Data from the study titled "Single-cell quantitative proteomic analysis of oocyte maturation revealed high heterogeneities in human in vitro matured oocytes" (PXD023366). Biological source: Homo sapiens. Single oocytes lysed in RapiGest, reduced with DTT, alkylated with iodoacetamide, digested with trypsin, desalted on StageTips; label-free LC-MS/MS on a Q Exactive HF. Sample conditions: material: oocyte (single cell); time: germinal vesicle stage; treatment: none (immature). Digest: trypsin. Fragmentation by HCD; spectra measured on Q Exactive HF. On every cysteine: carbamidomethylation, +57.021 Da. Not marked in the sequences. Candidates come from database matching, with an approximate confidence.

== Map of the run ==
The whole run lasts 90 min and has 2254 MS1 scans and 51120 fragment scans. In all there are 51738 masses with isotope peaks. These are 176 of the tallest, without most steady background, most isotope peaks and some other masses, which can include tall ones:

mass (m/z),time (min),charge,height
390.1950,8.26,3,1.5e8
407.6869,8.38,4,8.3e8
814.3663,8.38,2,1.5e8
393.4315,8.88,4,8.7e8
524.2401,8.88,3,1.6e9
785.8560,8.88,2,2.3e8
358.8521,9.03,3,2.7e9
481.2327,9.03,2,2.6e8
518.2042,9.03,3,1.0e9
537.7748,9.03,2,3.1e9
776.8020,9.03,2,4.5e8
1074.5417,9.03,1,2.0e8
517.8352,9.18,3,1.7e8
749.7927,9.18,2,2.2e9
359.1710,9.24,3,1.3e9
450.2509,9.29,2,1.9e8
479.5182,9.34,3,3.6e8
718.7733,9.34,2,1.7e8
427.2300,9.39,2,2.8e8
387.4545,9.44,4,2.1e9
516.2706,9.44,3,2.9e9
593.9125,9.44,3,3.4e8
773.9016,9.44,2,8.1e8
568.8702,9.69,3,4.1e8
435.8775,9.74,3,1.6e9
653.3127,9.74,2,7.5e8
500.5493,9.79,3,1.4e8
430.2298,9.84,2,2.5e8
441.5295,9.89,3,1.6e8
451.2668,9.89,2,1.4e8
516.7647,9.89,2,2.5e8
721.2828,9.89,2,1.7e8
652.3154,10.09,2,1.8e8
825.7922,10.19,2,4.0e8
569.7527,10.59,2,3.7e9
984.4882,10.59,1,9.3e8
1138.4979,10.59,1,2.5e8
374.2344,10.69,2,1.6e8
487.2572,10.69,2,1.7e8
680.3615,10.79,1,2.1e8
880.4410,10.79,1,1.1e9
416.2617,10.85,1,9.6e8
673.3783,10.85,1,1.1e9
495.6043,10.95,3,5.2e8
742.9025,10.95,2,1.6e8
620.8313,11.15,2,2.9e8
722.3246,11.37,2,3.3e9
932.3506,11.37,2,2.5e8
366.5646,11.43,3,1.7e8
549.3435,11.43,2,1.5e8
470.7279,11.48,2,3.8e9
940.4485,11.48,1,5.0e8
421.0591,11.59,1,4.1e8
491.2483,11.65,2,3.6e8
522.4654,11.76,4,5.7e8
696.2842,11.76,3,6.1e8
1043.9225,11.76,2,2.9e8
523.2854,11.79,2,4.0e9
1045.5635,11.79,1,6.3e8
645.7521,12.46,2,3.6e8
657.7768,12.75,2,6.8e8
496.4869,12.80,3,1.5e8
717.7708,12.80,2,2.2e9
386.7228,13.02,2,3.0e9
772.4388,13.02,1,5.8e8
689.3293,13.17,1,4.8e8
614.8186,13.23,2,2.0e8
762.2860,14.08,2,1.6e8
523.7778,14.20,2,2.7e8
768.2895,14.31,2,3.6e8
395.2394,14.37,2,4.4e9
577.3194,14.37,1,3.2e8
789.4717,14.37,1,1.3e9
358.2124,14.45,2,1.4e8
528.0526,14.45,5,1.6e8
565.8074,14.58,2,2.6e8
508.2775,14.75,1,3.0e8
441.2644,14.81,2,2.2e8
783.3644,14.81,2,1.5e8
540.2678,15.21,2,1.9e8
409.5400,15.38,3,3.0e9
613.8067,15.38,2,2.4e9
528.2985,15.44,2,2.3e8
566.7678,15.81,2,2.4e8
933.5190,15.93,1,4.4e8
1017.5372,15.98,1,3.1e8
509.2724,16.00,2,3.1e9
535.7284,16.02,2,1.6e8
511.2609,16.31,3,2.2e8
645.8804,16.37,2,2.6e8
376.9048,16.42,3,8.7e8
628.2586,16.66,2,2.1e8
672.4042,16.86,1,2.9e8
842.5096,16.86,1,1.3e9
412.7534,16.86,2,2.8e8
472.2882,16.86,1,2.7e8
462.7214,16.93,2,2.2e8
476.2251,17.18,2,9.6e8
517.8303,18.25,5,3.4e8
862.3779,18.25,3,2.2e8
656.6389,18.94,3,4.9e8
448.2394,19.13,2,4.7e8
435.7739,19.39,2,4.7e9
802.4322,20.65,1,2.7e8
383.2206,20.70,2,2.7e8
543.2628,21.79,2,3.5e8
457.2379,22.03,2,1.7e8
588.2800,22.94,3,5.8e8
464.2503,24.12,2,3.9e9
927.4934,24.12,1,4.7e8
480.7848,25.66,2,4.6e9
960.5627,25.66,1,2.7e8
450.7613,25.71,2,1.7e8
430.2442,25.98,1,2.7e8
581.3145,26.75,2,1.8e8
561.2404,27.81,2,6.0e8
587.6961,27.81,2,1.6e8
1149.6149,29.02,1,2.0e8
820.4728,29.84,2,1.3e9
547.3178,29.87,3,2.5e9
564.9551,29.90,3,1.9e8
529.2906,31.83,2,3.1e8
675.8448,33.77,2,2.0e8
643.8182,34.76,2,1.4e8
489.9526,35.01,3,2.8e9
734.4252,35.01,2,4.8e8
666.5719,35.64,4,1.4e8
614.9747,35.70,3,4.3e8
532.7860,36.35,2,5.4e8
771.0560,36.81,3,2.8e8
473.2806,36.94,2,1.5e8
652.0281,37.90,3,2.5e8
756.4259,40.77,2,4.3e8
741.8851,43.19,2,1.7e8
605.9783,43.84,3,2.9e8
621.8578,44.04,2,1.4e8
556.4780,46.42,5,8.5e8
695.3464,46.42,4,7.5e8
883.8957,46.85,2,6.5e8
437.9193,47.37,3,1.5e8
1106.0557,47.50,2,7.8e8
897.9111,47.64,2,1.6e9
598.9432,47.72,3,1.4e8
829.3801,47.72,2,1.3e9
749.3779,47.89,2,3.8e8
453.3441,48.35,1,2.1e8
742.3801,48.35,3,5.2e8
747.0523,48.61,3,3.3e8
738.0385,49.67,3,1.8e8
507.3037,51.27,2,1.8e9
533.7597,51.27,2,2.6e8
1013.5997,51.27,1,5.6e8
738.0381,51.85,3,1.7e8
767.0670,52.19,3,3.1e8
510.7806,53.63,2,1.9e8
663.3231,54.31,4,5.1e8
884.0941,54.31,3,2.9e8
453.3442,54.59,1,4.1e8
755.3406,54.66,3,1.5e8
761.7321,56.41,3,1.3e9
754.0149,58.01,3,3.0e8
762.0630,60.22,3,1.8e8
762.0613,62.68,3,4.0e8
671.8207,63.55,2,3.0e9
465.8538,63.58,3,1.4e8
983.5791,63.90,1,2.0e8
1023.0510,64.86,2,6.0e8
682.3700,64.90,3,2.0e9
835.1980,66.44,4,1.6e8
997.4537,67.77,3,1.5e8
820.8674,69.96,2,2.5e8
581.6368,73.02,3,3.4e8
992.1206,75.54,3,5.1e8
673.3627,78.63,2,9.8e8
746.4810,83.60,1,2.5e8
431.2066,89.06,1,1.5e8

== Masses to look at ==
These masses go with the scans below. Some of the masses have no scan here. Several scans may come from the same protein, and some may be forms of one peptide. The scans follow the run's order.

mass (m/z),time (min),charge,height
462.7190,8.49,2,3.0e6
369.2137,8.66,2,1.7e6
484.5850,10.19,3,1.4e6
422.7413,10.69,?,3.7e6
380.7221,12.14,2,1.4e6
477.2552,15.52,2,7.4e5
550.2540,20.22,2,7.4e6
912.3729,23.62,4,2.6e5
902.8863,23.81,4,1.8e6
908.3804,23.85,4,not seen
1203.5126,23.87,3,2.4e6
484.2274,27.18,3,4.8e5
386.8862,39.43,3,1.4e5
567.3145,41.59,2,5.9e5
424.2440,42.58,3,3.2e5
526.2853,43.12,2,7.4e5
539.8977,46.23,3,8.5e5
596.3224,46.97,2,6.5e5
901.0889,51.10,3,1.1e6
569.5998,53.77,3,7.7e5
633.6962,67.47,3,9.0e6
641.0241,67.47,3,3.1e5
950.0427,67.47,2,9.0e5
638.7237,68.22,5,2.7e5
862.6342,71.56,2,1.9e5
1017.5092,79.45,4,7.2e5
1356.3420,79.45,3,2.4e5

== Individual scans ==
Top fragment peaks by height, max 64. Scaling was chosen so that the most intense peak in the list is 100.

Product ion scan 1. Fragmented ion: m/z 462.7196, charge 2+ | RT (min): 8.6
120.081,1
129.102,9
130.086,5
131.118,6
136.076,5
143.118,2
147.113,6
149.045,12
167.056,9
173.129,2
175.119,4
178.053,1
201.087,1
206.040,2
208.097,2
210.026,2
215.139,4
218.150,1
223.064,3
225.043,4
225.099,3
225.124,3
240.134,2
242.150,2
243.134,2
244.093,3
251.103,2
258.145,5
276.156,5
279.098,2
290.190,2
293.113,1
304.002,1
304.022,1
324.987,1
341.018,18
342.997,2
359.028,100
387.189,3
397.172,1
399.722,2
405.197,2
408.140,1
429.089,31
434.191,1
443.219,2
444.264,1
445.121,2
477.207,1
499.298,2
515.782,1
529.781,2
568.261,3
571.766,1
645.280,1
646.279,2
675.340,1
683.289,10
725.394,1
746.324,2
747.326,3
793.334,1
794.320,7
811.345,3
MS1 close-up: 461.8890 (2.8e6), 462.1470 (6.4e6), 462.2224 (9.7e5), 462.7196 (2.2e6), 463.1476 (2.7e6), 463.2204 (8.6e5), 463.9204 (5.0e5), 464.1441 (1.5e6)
Sequence: LQDYEEK, probability 99%
Interpreted peaks: 129.102 y1-H2O; 130.086 y1-NH3; 136.076 imm. Y; 147.113 y1; 225.124 b2-NH3; 242.150 b2; 258.145 y2-H2O; 276.156 y2; 387.189 y3-H2O; 397.172 y6-H2O(2+); 405.197 y3; 568.261 y4; 683.289 y5; 793.334 y6-H2O; 794.320 y6-NH3; 811.345 y6

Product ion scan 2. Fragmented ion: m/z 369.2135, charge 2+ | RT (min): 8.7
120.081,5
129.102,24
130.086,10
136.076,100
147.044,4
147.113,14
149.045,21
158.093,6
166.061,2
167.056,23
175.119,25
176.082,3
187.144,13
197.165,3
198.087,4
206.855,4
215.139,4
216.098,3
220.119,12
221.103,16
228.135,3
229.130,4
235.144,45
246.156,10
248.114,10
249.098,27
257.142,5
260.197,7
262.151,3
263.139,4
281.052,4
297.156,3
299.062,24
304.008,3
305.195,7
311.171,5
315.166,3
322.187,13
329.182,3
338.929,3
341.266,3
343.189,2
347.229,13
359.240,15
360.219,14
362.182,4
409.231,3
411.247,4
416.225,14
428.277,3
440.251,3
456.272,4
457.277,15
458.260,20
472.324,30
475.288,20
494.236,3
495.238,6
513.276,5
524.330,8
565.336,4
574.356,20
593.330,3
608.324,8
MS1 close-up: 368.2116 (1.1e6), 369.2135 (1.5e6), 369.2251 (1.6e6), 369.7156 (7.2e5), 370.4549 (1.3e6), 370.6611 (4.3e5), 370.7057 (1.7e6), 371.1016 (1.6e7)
Sequence: KLSSSSK with an M+1 precursor, probability 50%
Interpreted peaks: 129.102 y1-H2O; 130.086 y1-NH3; 147.113 y1; 495.238 y5; 608.324 y6

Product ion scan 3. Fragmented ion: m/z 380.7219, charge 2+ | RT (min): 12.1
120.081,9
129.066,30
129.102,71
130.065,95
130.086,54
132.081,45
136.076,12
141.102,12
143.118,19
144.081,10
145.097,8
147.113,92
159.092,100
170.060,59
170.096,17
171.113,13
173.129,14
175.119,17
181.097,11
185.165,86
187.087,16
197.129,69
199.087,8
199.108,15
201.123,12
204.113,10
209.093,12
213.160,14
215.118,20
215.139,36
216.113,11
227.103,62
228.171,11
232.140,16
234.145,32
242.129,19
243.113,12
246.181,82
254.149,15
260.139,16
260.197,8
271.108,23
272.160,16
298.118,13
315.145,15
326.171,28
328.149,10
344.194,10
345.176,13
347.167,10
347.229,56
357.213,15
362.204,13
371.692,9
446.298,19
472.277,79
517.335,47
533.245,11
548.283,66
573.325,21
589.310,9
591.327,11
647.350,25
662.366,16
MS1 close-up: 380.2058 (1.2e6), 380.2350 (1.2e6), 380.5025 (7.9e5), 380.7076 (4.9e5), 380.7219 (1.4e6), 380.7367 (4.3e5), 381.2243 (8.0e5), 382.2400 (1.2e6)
Sequence: PEVSTVK with an M+1 precursor, probability 80%
Interpreted peaks: 129.102 y1-H2O; 130.086 y1-NH3; 147.113 y1; 199.108 a2; 209.093 b2-H2O; 227.103 b2; 228.171 y2-H2O; 246.181 y2; 326.171 b3; 347.229 y3; 662.366 y6

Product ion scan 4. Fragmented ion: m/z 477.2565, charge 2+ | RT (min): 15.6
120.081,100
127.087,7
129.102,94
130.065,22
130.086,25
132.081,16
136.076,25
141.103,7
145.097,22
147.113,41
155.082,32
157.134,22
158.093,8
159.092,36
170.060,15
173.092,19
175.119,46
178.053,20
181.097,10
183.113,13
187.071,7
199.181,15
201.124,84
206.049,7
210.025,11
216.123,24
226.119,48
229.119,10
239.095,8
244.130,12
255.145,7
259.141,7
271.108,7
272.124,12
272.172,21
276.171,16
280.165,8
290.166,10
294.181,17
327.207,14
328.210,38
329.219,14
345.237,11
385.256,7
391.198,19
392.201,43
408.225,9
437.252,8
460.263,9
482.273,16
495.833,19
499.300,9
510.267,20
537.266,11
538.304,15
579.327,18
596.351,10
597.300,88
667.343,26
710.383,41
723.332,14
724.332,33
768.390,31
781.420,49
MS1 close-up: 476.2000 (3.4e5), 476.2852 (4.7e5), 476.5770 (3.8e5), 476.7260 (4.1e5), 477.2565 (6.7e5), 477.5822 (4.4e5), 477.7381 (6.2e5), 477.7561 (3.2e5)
Sequence: ATAISSFTR, probability 99%
Interpreted peaks: 120.081 imm. F; 145.097 a2; 155.082 b2-H2O; 158.093 y1-NH3; 173.092 b2; 175.119 y1; 226.119 b3-H2O; 244.130 b3; 259.141 y2-NH3; 276.171 y2; 510.267 y4; 597.300 y5; 710.383 y6; 781.420 y7

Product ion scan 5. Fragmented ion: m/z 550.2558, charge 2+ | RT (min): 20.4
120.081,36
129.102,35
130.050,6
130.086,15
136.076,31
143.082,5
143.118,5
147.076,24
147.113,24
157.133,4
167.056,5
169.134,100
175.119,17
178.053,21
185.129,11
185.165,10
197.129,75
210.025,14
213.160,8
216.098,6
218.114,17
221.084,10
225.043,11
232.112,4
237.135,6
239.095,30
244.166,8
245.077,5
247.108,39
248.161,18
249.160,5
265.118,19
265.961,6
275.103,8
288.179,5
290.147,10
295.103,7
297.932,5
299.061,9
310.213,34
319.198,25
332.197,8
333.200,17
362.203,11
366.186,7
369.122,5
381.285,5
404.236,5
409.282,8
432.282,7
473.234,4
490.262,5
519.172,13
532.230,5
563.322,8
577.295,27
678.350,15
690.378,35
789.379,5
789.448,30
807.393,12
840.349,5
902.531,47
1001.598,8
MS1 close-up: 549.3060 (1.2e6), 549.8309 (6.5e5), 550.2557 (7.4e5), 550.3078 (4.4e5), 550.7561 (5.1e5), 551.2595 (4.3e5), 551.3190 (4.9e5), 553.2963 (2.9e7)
Sequence: EYEDMIATK, probability 99%
Interpreted peaks: 129.102 y1-H2O; 130.086 y1-NH3; 136.076 imm. Y; 147.113 y1; 248.161 y2; 265.118 a2; 275.103 b2-H2O; 319.198 y3; 432.282 y4; 519.172 b4-H2O; 563.322 y5; 678.350 y6; 789.379 y7-H2O; 807.393 y7

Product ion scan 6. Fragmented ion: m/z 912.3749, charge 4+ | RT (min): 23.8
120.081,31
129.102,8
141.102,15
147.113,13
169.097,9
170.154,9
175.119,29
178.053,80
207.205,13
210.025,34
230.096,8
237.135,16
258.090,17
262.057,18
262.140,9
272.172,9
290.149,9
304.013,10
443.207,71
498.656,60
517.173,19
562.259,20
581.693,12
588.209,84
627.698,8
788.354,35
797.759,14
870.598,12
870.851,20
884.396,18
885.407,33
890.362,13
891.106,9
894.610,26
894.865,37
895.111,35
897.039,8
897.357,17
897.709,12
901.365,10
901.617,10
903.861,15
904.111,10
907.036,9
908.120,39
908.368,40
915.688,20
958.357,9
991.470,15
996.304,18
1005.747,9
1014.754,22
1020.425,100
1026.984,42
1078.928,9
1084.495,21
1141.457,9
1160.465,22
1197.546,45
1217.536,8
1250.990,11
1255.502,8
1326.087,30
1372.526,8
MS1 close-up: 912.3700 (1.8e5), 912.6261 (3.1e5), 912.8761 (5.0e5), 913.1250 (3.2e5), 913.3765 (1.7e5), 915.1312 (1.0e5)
Sequence: APGSCDPGTDPCPEDASTPRPPEASSSPPEGSQDR and a potassium ion in place of a proton (+37.956 Da), position not fixed by the fragments, probability 40%
Interpreted peaks: 141.102 a2; 169.097 b2; 175.119 y1; 230.096 internal PC-CO; 258.090 internal PC; 290.149 y2; 443.207 y8(2+); 517.173 internal PGSCD; 562.259 y5; 588.209 b6; 788.354 y7; 884.396 y25(3+); 885.407 y8; 894.610 y34(4+); 894.865 y34(4+) isotope; 895.111 y34(4+) 2nd isotope; 908.120 precursor-NH3(4+); 908.368 precursor-NH3(4+) isotope; 991.470 y19(2+); 996.304 b10; 1020.425 y29(3+); 1026.984 y20(2+); 1084.495 y21(2+); 1197.546 y23(2+); 1217.536 y12; 1250.990 b24(2+); 1326.087 y25(2+); 1372.526 b27-H2O(2+)

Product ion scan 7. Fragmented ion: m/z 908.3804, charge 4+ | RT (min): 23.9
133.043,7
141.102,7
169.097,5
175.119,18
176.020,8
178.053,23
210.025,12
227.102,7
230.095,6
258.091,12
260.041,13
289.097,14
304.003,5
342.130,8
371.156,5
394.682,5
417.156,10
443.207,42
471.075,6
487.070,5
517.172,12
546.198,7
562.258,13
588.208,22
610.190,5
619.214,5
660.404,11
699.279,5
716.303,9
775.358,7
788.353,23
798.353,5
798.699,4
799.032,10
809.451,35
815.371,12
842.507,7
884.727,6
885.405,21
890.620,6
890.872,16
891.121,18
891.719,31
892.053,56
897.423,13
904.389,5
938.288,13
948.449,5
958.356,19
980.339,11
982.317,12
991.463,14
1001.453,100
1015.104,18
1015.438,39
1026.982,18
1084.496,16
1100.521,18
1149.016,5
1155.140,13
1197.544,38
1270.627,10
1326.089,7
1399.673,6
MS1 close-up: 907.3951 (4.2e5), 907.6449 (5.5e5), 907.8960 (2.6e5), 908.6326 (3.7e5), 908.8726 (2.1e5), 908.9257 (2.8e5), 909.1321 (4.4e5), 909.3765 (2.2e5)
Sequence: APGSCDPGTDPCPEDASTPRPPEASSSPPEGSQDR plus a sodium ion in place of a proton (+21.982 Da), site not determined, probability 40%
Interpreted peaks: 133.043 imm. C(cam); 141.102 a2; 169.097 b2; 175.119 y1; 342.130 internal PED; 371.156 internal DPGT; 394.682 y7(2+); 443.207 y8(2+); 517.172 internal PGSCD; 562.258 y5; 588.208 b6; 788.353 y7; 798.699 y23(3+); 799.032 y23(3+) isotope; 885.405 y8; 890.620 y34(4+); 890.872 y34(4+) isotope; 891.121 y34(4+) 2nd isotope; 897.423 y17(2+); 980.339 b10; 991.463 y19(2+); 1015.104 y29(3+); 1015.438 y29(3+) isotope; 1026.982 y20(2+); 1084.496 y21(2+); 1149.016 y22(2+); 1197.544 y23(2+); 1326.089 y25(2+)

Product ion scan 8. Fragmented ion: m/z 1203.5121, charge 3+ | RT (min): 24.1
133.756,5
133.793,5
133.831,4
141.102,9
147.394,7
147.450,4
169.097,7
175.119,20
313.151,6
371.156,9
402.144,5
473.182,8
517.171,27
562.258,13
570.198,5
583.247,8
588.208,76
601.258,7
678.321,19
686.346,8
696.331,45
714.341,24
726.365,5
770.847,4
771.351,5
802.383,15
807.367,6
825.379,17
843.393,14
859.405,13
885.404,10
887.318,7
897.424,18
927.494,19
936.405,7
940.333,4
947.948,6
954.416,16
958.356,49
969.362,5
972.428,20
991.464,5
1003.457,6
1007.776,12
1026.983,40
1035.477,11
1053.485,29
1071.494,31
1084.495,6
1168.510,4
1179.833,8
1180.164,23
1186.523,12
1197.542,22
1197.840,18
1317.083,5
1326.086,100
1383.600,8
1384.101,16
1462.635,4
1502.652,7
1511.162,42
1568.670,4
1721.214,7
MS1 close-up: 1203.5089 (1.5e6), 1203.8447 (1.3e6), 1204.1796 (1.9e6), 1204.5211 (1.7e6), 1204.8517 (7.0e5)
Sequence: APGSCDPGTDPCPEDASTPRPPEASSSPPEGSQDR, probability 99%
Interpreted peaks: 141.102 a2; 169.097 b2; 175.119 y1; 313.151 b4; 371.156 internal DPGT; 402.144 internal PGSC; 473.182 b5; 517.171 internal PGSCD; 562.258 y5; 570.198 b6-H2O; 588.208 b6; 770.847 y15(2+); 771.351 y15(2+) isotope; 885.404 y8; 897.424 y17(2+); 947.948 y18(2+); 958.356 b10; 991.464 y19(2+); 1026.983 y20(2+); 1084.495 y21(2+); 1179.833 y34(3+); 1180.164 y34(3+) isotope; 1197.542 y23(2+); 1197.840 precursor-NH3(3+); 1317.083 y25-H2O(2+); 1326.086 y25(2+); 1383.600 y26(2+); 1384.101 y26(2+) isotope; 1462.635 y28(2+); 1502.652 y29-NH3(2+); 1511.162 y29(2+); 1568.670 y30(2+)

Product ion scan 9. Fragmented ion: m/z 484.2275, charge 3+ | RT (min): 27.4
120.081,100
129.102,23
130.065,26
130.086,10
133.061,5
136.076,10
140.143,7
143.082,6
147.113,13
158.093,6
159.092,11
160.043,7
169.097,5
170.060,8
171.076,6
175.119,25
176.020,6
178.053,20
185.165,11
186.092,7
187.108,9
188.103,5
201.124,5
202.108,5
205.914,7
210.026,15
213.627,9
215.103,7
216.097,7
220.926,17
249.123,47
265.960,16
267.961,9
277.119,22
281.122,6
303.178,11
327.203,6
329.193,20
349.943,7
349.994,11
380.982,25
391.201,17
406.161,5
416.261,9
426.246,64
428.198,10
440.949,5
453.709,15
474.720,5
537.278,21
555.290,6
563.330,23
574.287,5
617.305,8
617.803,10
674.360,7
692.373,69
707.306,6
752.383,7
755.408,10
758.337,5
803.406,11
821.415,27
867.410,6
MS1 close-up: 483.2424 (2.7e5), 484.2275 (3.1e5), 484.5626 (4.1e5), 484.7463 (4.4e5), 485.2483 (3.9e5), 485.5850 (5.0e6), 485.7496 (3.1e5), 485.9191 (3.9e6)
Sequence: NTSWGVVQEPPGR and an aluminium ion in place of three protons (+23.958 Da), position not fixed by the fragments, probability 40%
Interpreted peaks: 158.093 y1-NH3; 159.092 imm. W; 175.119 y1; 188.103 a2; 213.627 y4(2+); 216.097 b2; 281.122 y5-H2O(2+); 329.193 y3; 426.246 y4; 707.306 y6

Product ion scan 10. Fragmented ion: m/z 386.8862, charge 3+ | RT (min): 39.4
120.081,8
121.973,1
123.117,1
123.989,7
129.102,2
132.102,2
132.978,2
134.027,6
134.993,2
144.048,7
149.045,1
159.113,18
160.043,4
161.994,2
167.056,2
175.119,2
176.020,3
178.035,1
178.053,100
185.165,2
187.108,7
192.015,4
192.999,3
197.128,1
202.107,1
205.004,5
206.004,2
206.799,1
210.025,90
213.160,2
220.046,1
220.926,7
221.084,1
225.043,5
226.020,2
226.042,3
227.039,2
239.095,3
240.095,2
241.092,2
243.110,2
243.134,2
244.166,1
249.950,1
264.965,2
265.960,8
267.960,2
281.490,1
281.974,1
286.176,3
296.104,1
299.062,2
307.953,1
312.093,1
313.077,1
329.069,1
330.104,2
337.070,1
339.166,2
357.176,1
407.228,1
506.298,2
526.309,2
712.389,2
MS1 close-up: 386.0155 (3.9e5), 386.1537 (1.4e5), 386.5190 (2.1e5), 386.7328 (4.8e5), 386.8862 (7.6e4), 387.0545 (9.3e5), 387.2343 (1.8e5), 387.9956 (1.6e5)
Sequence: FSVIWHLTR, probability 90%
Interpreted peaks: 120.081 imm. F; 175.119 y1; 506.298 y8(2+); 526.309 y4; 712.389 y5

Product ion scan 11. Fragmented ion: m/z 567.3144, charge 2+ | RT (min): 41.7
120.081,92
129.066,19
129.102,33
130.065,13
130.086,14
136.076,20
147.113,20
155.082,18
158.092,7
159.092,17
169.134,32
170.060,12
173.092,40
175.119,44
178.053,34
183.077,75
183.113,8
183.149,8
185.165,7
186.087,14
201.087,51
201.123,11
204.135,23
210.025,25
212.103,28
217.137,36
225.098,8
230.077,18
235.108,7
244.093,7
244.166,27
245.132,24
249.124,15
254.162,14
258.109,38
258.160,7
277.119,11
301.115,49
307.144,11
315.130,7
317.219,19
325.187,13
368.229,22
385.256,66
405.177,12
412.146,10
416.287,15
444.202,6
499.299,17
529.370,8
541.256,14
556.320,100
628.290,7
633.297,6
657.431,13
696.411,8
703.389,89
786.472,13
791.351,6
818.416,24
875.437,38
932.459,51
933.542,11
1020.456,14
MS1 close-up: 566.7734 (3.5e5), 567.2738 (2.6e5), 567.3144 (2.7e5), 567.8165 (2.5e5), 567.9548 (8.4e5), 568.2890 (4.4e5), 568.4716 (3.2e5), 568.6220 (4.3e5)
Sequence: AEFEQIVLGK, probability 99%
Interpreted peaks: 120.081 imm. F; 129.102 y1-H2O; 130.086 y1-NH3; 147.113 y1; 173.092 a2; 183.077 b2-H2O; 201.087 b2; 204.135 y2; 317.219 y3; 405.177 internal FEQ; 416.287 y4; 529.370 y5; 657.431 y6; 786.472 y7; 933.542 y8
Another precursor seems to contribute: LMIPNITQYSPHCK (3+), giving 245.132 b2; 307.144 y2; 444.202 y3; 541.256 y4; 628.290 y5; 791.351 y6; 1020.456 y8

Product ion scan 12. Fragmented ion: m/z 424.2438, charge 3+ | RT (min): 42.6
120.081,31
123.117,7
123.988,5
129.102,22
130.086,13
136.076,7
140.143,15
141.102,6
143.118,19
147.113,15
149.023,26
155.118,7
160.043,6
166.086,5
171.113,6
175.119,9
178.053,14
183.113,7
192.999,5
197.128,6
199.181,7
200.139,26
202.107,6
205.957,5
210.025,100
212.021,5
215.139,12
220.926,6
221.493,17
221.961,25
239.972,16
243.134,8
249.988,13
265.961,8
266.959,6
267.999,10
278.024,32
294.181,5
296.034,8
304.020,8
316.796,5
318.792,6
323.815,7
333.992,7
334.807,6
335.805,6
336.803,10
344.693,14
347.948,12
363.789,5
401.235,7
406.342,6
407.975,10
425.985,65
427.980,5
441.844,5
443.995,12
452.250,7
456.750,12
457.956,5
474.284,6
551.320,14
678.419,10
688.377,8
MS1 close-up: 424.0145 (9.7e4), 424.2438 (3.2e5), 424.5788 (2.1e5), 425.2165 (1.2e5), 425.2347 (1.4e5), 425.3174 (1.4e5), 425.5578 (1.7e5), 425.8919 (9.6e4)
Sequence: NLLEIHGSLFK, probability 99%
Interpreted peaks: 120.081 imm. F; 129.102 y1-H2O; 130.086 y1-NH3; 147.113 y1; 200.139 a2; 294.181 y2; 344.693 y6(2+); 401.235 y7(2+); 452.250 b4-H2O; 456.750 y8-H2O(2+); 551.320 y5; 688.377 y6

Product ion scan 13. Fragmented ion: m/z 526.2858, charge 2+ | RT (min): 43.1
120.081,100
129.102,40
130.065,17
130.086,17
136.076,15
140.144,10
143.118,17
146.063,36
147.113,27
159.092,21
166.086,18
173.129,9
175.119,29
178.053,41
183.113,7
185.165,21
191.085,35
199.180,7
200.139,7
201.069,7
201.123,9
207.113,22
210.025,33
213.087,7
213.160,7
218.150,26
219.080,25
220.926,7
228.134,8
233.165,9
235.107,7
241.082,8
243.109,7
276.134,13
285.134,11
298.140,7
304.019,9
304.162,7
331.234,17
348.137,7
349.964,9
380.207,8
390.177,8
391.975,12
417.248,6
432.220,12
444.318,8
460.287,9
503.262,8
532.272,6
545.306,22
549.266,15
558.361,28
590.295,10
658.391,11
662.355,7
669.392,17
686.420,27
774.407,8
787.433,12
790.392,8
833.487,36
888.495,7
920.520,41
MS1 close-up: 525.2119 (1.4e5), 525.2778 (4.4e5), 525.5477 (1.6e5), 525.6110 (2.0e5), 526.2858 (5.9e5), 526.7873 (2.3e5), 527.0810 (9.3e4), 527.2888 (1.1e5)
Sequence: MSFQNLLAK, probability 99%
Interpreted peaks: 120.081 imm. F; 129.102 y1-H2O; 130.086 y1-NH3; 147.113 y1; 191.085 a2; 200.139 y2-H2O; 201.069 b2-H2O; 201.123 y2-NH3; 207.113 internal SF-CO; 218.150 y2; 219.080 b2; 228.134 internal NL; 235.107 internal SF; 243.109 internal QN; 276.134 internal FQ; 331.234 y3; 348.137 b3-H2O; 390.177 internal FQN; 417.248 y7(2+); 444.318 y4; 503.262 internal FQNL; 558.361 y5; 669.392 y6-NH3; 686.420 y6; 833.487 y7; 920.520 y8

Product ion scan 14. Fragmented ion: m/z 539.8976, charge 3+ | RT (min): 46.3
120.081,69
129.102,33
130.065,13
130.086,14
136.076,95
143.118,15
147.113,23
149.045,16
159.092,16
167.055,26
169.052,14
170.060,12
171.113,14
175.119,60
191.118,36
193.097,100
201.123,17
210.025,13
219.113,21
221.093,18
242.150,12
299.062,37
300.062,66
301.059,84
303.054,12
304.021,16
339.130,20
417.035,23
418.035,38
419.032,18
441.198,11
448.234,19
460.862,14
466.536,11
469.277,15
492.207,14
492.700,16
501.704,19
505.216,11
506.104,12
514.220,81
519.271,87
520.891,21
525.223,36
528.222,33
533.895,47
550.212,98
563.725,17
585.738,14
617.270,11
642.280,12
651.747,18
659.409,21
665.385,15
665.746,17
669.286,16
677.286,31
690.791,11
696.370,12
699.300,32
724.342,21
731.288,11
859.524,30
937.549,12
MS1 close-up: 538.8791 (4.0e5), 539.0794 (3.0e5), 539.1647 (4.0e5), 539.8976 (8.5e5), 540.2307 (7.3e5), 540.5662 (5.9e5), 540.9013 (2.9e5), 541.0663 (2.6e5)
Sequence: GYNIWTGGPDACLR plus a calcium ion in place of two protons (+37.947 Da), site not determined, probability 90%
Interpreted peaks: 136.076 imm. Y; 159.092 imm. W; 175.119 y1; 193.097 a2; 221.093 b2; 448.234 y3; 466.536 y12(3+); 492.700 y9(2+); 519.271 y4; 520.891 y13(3+); 533.895 precursor-H2O(3+); 585.738 y10(2+); 617.270 b5-NH3; 642.280 y11(2+); 690.791 y12-NH3(2+); 699.300 y12(2+)

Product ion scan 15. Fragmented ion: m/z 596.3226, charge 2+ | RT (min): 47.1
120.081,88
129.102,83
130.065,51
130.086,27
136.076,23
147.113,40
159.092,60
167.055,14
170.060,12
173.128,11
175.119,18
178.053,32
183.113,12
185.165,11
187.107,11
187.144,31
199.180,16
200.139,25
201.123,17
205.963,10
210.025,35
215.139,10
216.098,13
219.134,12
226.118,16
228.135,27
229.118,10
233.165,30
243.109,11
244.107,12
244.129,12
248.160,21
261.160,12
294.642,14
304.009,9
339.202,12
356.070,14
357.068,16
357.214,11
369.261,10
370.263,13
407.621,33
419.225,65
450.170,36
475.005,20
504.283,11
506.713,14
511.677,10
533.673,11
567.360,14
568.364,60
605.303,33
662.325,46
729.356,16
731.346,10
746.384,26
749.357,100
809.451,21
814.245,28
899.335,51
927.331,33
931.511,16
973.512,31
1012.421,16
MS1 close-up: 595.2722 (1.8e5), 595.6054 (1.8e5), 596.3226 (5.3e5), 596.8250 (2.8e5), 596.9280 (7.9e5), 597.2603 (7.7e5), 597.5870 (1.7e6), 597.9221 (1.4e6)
Sequence: DKLFNQINIS, probability 99%
Interpreted peaks: 120.081 imm. F; 201.123 y2-H2O; 219.134 y2; 226.118 b2-H2O; 244.129 b2; 339.202 b3-H2O; 357.214 b3; 504.283 b4; 729.356 b6-NH3; 746.384 b6; 973.512 b8

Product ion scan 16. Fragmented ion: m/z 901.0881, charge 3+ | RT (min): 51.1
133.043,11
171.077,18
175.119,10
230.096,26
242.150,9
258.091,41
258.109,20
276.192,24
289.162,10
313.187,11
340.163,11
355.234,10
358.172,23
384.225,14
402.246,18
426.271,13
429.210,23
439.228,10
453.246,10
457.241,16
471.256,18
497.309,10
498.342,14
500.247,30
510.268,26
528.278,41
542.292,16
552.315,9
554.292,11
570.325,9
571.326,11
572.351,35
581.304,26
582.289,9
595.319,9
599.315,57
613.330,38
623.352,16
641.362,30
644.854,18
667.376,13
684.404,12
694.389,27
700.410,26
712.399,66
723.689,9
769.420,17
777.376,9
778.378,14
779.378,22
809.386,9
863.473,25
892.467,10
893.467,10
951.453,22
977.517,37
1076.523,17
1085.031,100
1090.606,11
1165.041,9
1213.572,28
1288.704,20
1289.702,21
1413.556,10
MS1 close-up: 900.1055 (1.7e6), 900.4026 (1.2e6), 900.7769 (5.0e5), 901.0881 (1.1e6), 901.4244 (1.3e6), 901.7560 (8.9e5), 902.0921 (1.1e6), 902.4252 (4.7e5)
Sequence: STSPCPGISNSESSPTLNYQGILNR and a sodium ion in place of a proton (+21.982 Da), position not fixed by the fragments, probability 90%
Interpreted peaks: 133.043 imm. C(cam); 171.077 b2-H2O; 175.119 y1; 258.109 b3-H2O; 289.162 y2; 402.246 y3; 572.351 y5; 644.854 y11(2+); 700.410 y6; 809.386 y22(3+); 863.473 y7; 951.453 y17(2+); 977.517 y8; 1076.523 y20-NH3(2+); 1085.031 y20(2+); 1090.606 y9; 1165.041 y21(2+); 1213.572 y22(2+); 1288.704 y11; 1289.702 y11 isotope; 1413.556 b14

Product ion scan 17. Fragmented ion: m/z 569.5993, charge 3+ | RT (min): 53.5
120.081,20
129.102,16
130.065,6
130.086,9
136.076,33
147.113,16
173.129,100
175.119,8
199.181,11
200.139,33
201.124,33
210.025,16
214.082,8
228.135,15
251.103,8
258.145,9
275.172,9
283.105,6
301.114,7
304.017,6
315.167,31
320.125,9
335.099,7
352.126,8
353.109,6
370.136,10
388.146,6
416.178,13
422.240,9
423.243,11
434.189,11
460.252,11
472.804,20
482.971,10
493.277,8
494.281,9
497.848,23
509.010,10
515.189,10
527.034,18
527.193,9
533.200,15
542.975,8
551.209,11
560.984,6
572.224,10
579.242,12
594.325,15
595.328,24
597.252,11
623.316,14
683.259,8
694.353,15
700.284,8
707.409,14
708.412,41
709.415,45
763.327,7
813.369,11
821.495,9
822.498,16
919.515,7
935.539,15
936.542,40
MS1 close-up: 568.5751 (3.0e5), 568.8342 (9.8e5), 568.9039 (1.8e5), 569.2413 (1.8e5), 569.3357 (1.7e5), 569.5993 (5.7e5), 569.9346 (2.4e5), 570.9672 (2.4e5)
Sequence: no reliable match

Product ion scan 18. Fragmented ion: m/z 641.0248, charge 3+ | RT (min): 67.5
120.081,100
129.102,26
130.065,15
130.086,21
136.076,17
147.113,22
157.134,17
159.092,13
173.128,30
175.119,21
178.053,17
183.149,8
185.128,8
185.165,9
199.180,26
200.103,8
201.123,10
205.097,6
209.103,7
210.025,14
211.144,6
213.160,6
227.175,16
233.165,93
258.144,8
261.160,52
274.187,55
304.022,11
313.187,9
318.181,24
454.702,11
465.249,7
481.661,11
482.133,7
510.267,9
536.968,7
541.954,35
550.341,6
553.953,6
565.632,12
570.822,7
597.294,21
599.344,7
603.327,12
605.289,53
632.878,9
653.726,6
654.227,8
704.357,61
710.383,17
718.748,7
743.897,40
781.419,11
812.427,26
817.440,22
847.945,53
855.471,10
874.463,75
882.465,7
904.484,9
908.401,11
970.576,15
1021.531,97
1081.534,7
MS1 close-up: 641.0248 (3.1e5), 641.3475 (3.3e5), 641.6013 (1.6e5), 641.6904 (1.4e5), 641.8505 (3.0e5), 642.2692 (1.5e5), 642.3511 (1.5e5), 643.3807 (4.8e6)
Against scan 4, this peptide measures about 967.55 Da heavier. Recurring here: that scan's y1, y4, y5, y6 and y7.
Sequence: ILAHGELVLATAISSFTR and a sodium ion in place of a proton (+21.982 Da), position not fixed by the fragments, probability 90%
Interpreted peaks: 120.081 imm. F; 175.119 y1; 199.180 a2; 227.175 b2; 510.267 y4; 541.954 y15(3+); 565.632 y16(3+); 570.822 b11(2+); 597.294 y5; 603.327 y17(3+); 710.383 y6; 743.897 y14(2+); 781.419 y7; 812.427 y15(2+); 847.945 y16(2+); 855.471 b8; 882.465 y8; 904.484 y17(2+)

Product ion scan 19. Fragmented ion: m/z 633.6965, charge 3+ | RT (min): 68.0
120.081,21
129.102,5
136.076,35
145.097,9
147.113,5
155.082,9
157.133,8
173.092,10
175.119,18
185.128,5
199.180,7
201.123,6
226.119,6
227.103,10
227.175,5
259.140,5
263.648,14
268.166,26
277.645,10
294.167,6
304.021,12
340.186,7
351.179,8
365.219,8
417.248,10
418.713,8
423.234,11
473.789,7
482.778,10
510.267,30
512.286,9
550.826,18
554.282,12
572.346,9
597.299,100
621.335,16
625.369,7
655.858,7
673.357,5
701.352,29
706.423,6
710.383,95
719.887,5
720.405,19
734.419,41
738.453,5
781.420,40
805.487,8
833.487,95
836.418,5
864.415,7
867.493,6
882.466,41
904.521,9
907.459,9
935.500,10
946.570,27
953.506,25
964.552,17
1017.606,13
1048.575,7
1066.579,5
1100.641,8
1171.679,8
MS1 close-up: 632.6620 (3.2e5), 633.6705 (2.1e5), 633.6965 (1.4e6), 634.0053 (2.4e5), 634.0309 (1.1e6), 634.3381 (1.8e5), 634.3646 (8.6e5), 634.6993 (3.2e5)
Relative to scan 18, the neutral mass is about 21.98 Da lighter. Recurring here: that scan's b2, y1, y4, y5, y6, y7 and y8. Shifted by that mass: that scan's b8 to 833.487.
Sequence: ILAHGELVLATAISSFTR, probability 99%
Interpreted peaks: 120.081 imm. F; 145.097 internal AT-CO; 155.082 internal AT-H2O; 157.133 internal LA-CO; 173.092 internal AT; 175.119 y1; 185.128 internal LA; 199.180 a2; 201.123 internal IS; 227.175 b2; 259.140 y2-NH3; 417.248 b8(2+); 423.234 y3; 473.789 b9(2+); 510.267 y4; 550.826 b11-H2O(2+); 597.299 y5; 621.335 b6; 706.423 a7; 710.383 y6; 734.419 b7; 781.420 y7; 805.487 a8; 833.487 b8; 882.466 y8; 935.500 y9-H2O; 946.570 b9; 953.506 y9; 1017.606 b10; 1048.575 y10-H2O; 1066.579 y10; 1100.641 b11-H2O; 1171.679 b12-H2O

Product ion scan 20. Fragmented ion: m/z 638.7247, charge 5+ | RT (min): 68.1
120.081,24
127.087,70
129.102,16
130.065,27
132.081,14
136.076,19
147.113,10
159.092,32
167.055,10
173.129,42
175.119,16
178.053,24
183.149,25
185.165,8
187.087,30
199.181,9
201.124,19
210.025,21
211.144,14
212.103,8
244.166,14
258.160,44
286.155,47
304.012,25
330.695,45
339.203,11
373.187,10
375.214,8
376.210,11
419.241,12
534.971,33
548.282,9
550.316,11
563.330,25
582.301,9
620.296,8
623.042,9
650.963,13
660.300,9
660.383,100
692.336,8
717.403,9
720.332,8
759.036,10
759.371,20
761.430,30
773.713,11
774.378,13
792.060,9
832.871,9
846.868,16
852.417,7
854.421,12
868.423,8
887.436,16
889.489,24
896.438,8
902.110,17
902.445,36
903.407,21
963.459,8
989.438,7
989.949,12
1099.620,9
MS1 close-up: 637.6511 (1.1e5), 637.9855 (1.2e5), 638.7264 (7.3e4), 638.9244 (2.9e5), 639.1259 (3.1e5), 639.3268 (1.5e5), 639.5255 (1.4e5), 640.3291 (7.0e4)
Sequence: VWSLTGQVAEDRFPESHLPIQTPGAFLR with a potassium ion in place of a proton (+37.956 Da); the site is not settled, probability 40%
Interpreted peaks: 120.081 imm. F; 159.092 imm. W; 175.119 y1; 258.160 a2; 286.155 b2; 330.695 y6(2+); 339.203 internal PIQ; 373.187 b3; 550.316 y10(2+); 563.330 y5; 660.383 y6; 761.430 y7; 773.713 y20(3+); 868.423 y23(3+); 889.489 y8; 902.110 y24(3+); 902.445 y24(3+) isotope; 989.438 b17(2+); 1099.620 y10

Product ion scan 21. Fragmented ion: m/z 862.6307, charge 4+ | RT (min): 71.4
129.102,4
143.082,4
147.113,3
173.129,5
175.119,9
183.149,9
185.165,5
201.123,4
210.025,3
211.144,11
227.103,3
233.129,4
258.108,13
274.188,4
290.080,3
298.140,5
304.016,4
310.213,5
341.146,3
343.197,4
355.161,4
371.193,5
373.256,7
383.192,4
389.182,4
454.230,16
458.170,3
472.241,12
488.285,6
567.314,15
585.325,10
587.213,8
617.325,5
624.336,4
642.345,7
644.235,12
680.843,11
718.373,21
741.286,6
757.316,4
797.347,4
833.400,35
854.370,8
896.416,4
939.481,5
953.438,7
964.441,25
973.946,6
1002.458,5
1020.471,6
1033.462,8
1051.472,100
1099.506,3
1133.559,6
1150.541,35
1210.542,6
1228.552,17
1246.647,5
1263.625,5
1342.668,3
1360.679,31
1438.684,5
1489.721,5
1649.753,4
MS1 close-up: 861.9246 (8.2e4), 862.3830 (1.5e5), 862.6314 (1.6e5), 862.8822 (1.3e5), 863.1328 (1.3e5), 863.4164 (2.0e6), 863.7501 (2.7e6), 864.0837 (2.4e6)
Sequence: no confident match
Part of the spectrum fits: AADLTLGPEACEPLVSMDTEDVVR (3+), giving 143.082 b2; 175.119 y1; 258.108 b3; 274.188 y2; 371.193 b4; 373.256 y3; 472.241 b5; 488.285 y4; 585.325 b6; 617.325 y5; 642.345 b7; 718.373 y6; 833.400 y7; 939.481 b10; 964.441 y8; 1051.472 y9; 1099.506 b11; 1150.541 y10; 1228.552 b12; 1263.625 y11; 1360.679 y12; 1438.684 b14; 1489.721 y13; 1649.753 y14

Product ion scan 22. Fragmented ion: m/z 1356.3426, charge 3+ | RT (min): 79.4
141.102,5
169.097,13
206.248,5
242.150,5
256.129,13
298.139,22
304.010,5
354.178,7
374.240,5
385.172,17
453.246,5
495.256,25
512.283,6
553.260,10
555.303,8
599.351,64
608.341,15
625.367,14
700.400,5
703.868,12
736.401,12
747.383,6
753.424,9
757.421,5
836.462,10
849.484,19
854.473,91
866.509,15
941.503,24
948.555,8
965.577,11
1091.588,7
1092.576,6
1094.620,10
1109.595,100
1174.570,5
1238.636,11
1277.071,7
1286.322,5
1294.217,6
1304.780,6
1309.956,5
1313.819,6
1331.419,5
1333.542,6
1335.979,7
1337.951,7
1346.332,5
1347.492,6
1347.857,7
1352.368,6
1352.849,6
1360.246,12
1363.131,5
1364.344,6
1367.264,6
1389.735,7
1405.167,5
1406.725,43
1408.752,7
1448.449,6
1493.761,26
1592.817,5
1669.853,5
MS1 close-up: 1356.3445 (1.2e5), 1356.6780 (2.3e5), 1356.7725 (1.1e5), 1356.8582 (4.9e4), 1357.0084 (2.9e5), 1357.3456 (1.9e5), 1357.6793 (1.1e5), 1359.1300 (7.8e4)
Sequence: QIGNVLQIVESCSQLQGFQSEEVSPAEPASPGTPQQVK, probability 99%
Interpreted peaks: 141.102 internal PA-CO; 169.097 internal PA; 242.150 b2; 256.129 internal SPA; 298.139 internal PAE; 354.178 internal PQQ; 374.240 y3; 385.172 internal SPAE; 453.246 internal PQQV; 495.256 b5-NH3; 512.283 b5; 553.260 internal PAEPAS; 555.303 y11(2+); 599.351 y5; 608.341 b6-NH3; 625.367 b6; 700.400 y6; 703.868 y14(2+); 736.401 b7-NH3; 747.383 y15(2+); 753.424 b7; 757.421 y7; 836.462 y8-H2O; 849.484 b8-NH3; 854.473 y8; 866.509 b8; 941.503 y9; 948.555 b9-NH3; 965.577 b9; 1091.588 y11-H2O; 1092.576 y11-NH3; 1094.620 b10; 1109.595 y11; 1238.636 y12; 1406.725 y14; 1493.761 y15; 1592.817 y16; 1669.853 b15

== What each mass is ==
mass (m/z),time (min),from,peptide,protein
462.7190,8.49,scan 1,LQDYEEK,EZR
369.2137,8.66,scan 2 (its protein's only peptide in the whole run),KLSSSSK with an M+1 precursor (only a guess),"OBSCN (or a close relative), if the peptide is right (rests on one peptide)"
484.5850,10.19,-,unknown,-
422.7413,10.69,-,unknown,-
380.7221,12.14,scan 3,PEVSTVK with an M+1 precursor (uncertain),-
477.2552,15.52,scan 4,ATAISSFTR,TLE6
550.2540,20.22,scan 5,EYEDMIATK,GDF9
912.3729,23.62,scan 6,"APGSCDPGTDPCPEDASTPRPPEASSSPPEGSQDR and a potassium ion in place of a proton (+37.956 Da), position not fixed by the fragments (only a guess)","TLE6, if the peptide is right"
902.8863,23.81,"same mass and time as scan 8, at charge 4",APGSCDPGTDPCPEDASTPRPPEASSSPPEGSQDR,TLE6
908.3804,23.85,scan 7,"APGSCDPGTDPCPEDASTPRPPEASSSPPEGSQDR, carrying a sodium ion in place of a proton (+21.982 Da) at an undetermined site (only a guess)","TLE6, if the peptide is right"
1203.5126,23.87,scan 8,APGSCDPGTDPCPEDASTPRPPEASSSPPEGSQDR,TLE6
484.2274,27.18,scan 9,"NTSWGVVQEPPGR, carrying an aluminium ion in place of three protons (+23.958 Da) at an undetermined site (only a guess)","TLE6, if the peptide is right"
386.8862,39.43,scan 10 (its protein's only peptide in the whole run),FSVIWHLTR,DOP1B (rests on one peptide)
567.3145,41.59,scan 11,AEFEQIVLGK,UPP1
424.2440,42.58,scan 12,NLLEIHGSLFK,SIRT5 (or a close relative)
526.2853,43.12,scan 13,MSFQNLLAK,AP3D1
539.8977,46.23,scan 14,"GYNIWTGGPDACLR and a calcium ion in place of two protons (+37.947 Da), position not fixed by the fragments",TLE6
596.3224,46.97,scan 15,DKLFNQINIS,COPS5
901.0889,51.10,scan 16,STSPCPGISNSESSPTLNYQGILNR + a sodium ion in place of a proton (+21.982 Da) (site open),TLE6
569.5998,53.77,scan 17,unknown,-
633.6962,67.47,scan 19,ILAHGELVLATAISSFTR,TLE6
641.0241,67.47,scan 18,ILAHGELVLATAISSFTR + a sodium ion in place of a proton (+21.982 Da) (site open),TLE6
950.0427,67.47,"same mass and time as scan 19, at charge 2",ILAHGELVLATAISSFTR,TLE6
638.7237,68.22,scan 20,VWSLTGQVAEDRFPESHLPIQTPGAFLR with a potassium ion in place of a proton (+37.956 Da); the site is not settled (only a guess),"TLE6, if the peptide is right"
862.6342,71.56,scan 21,unknown,-
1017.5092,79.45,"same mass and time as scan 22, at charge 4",QIGNVLQIVESCSQLQGFQSEEVSPAEPASPGTPQQVK,TLE6
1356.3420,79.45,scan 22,QIGNVLQIVESCSQLQGFQSEEVSPAEPASPGTPQQVK,TLE6

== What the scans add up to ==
- Scans 4, 8, 14, 16, 18, 19 and 22: 6 peptides of Transducin-like enhancer protein 6 (TLE6, Q9H808). These scans cover residues 15-39, 74-111, 192-226, 282-299 and 431-444 of its 572 residues. Scans 6, 7, 9 and 20 may belong here too.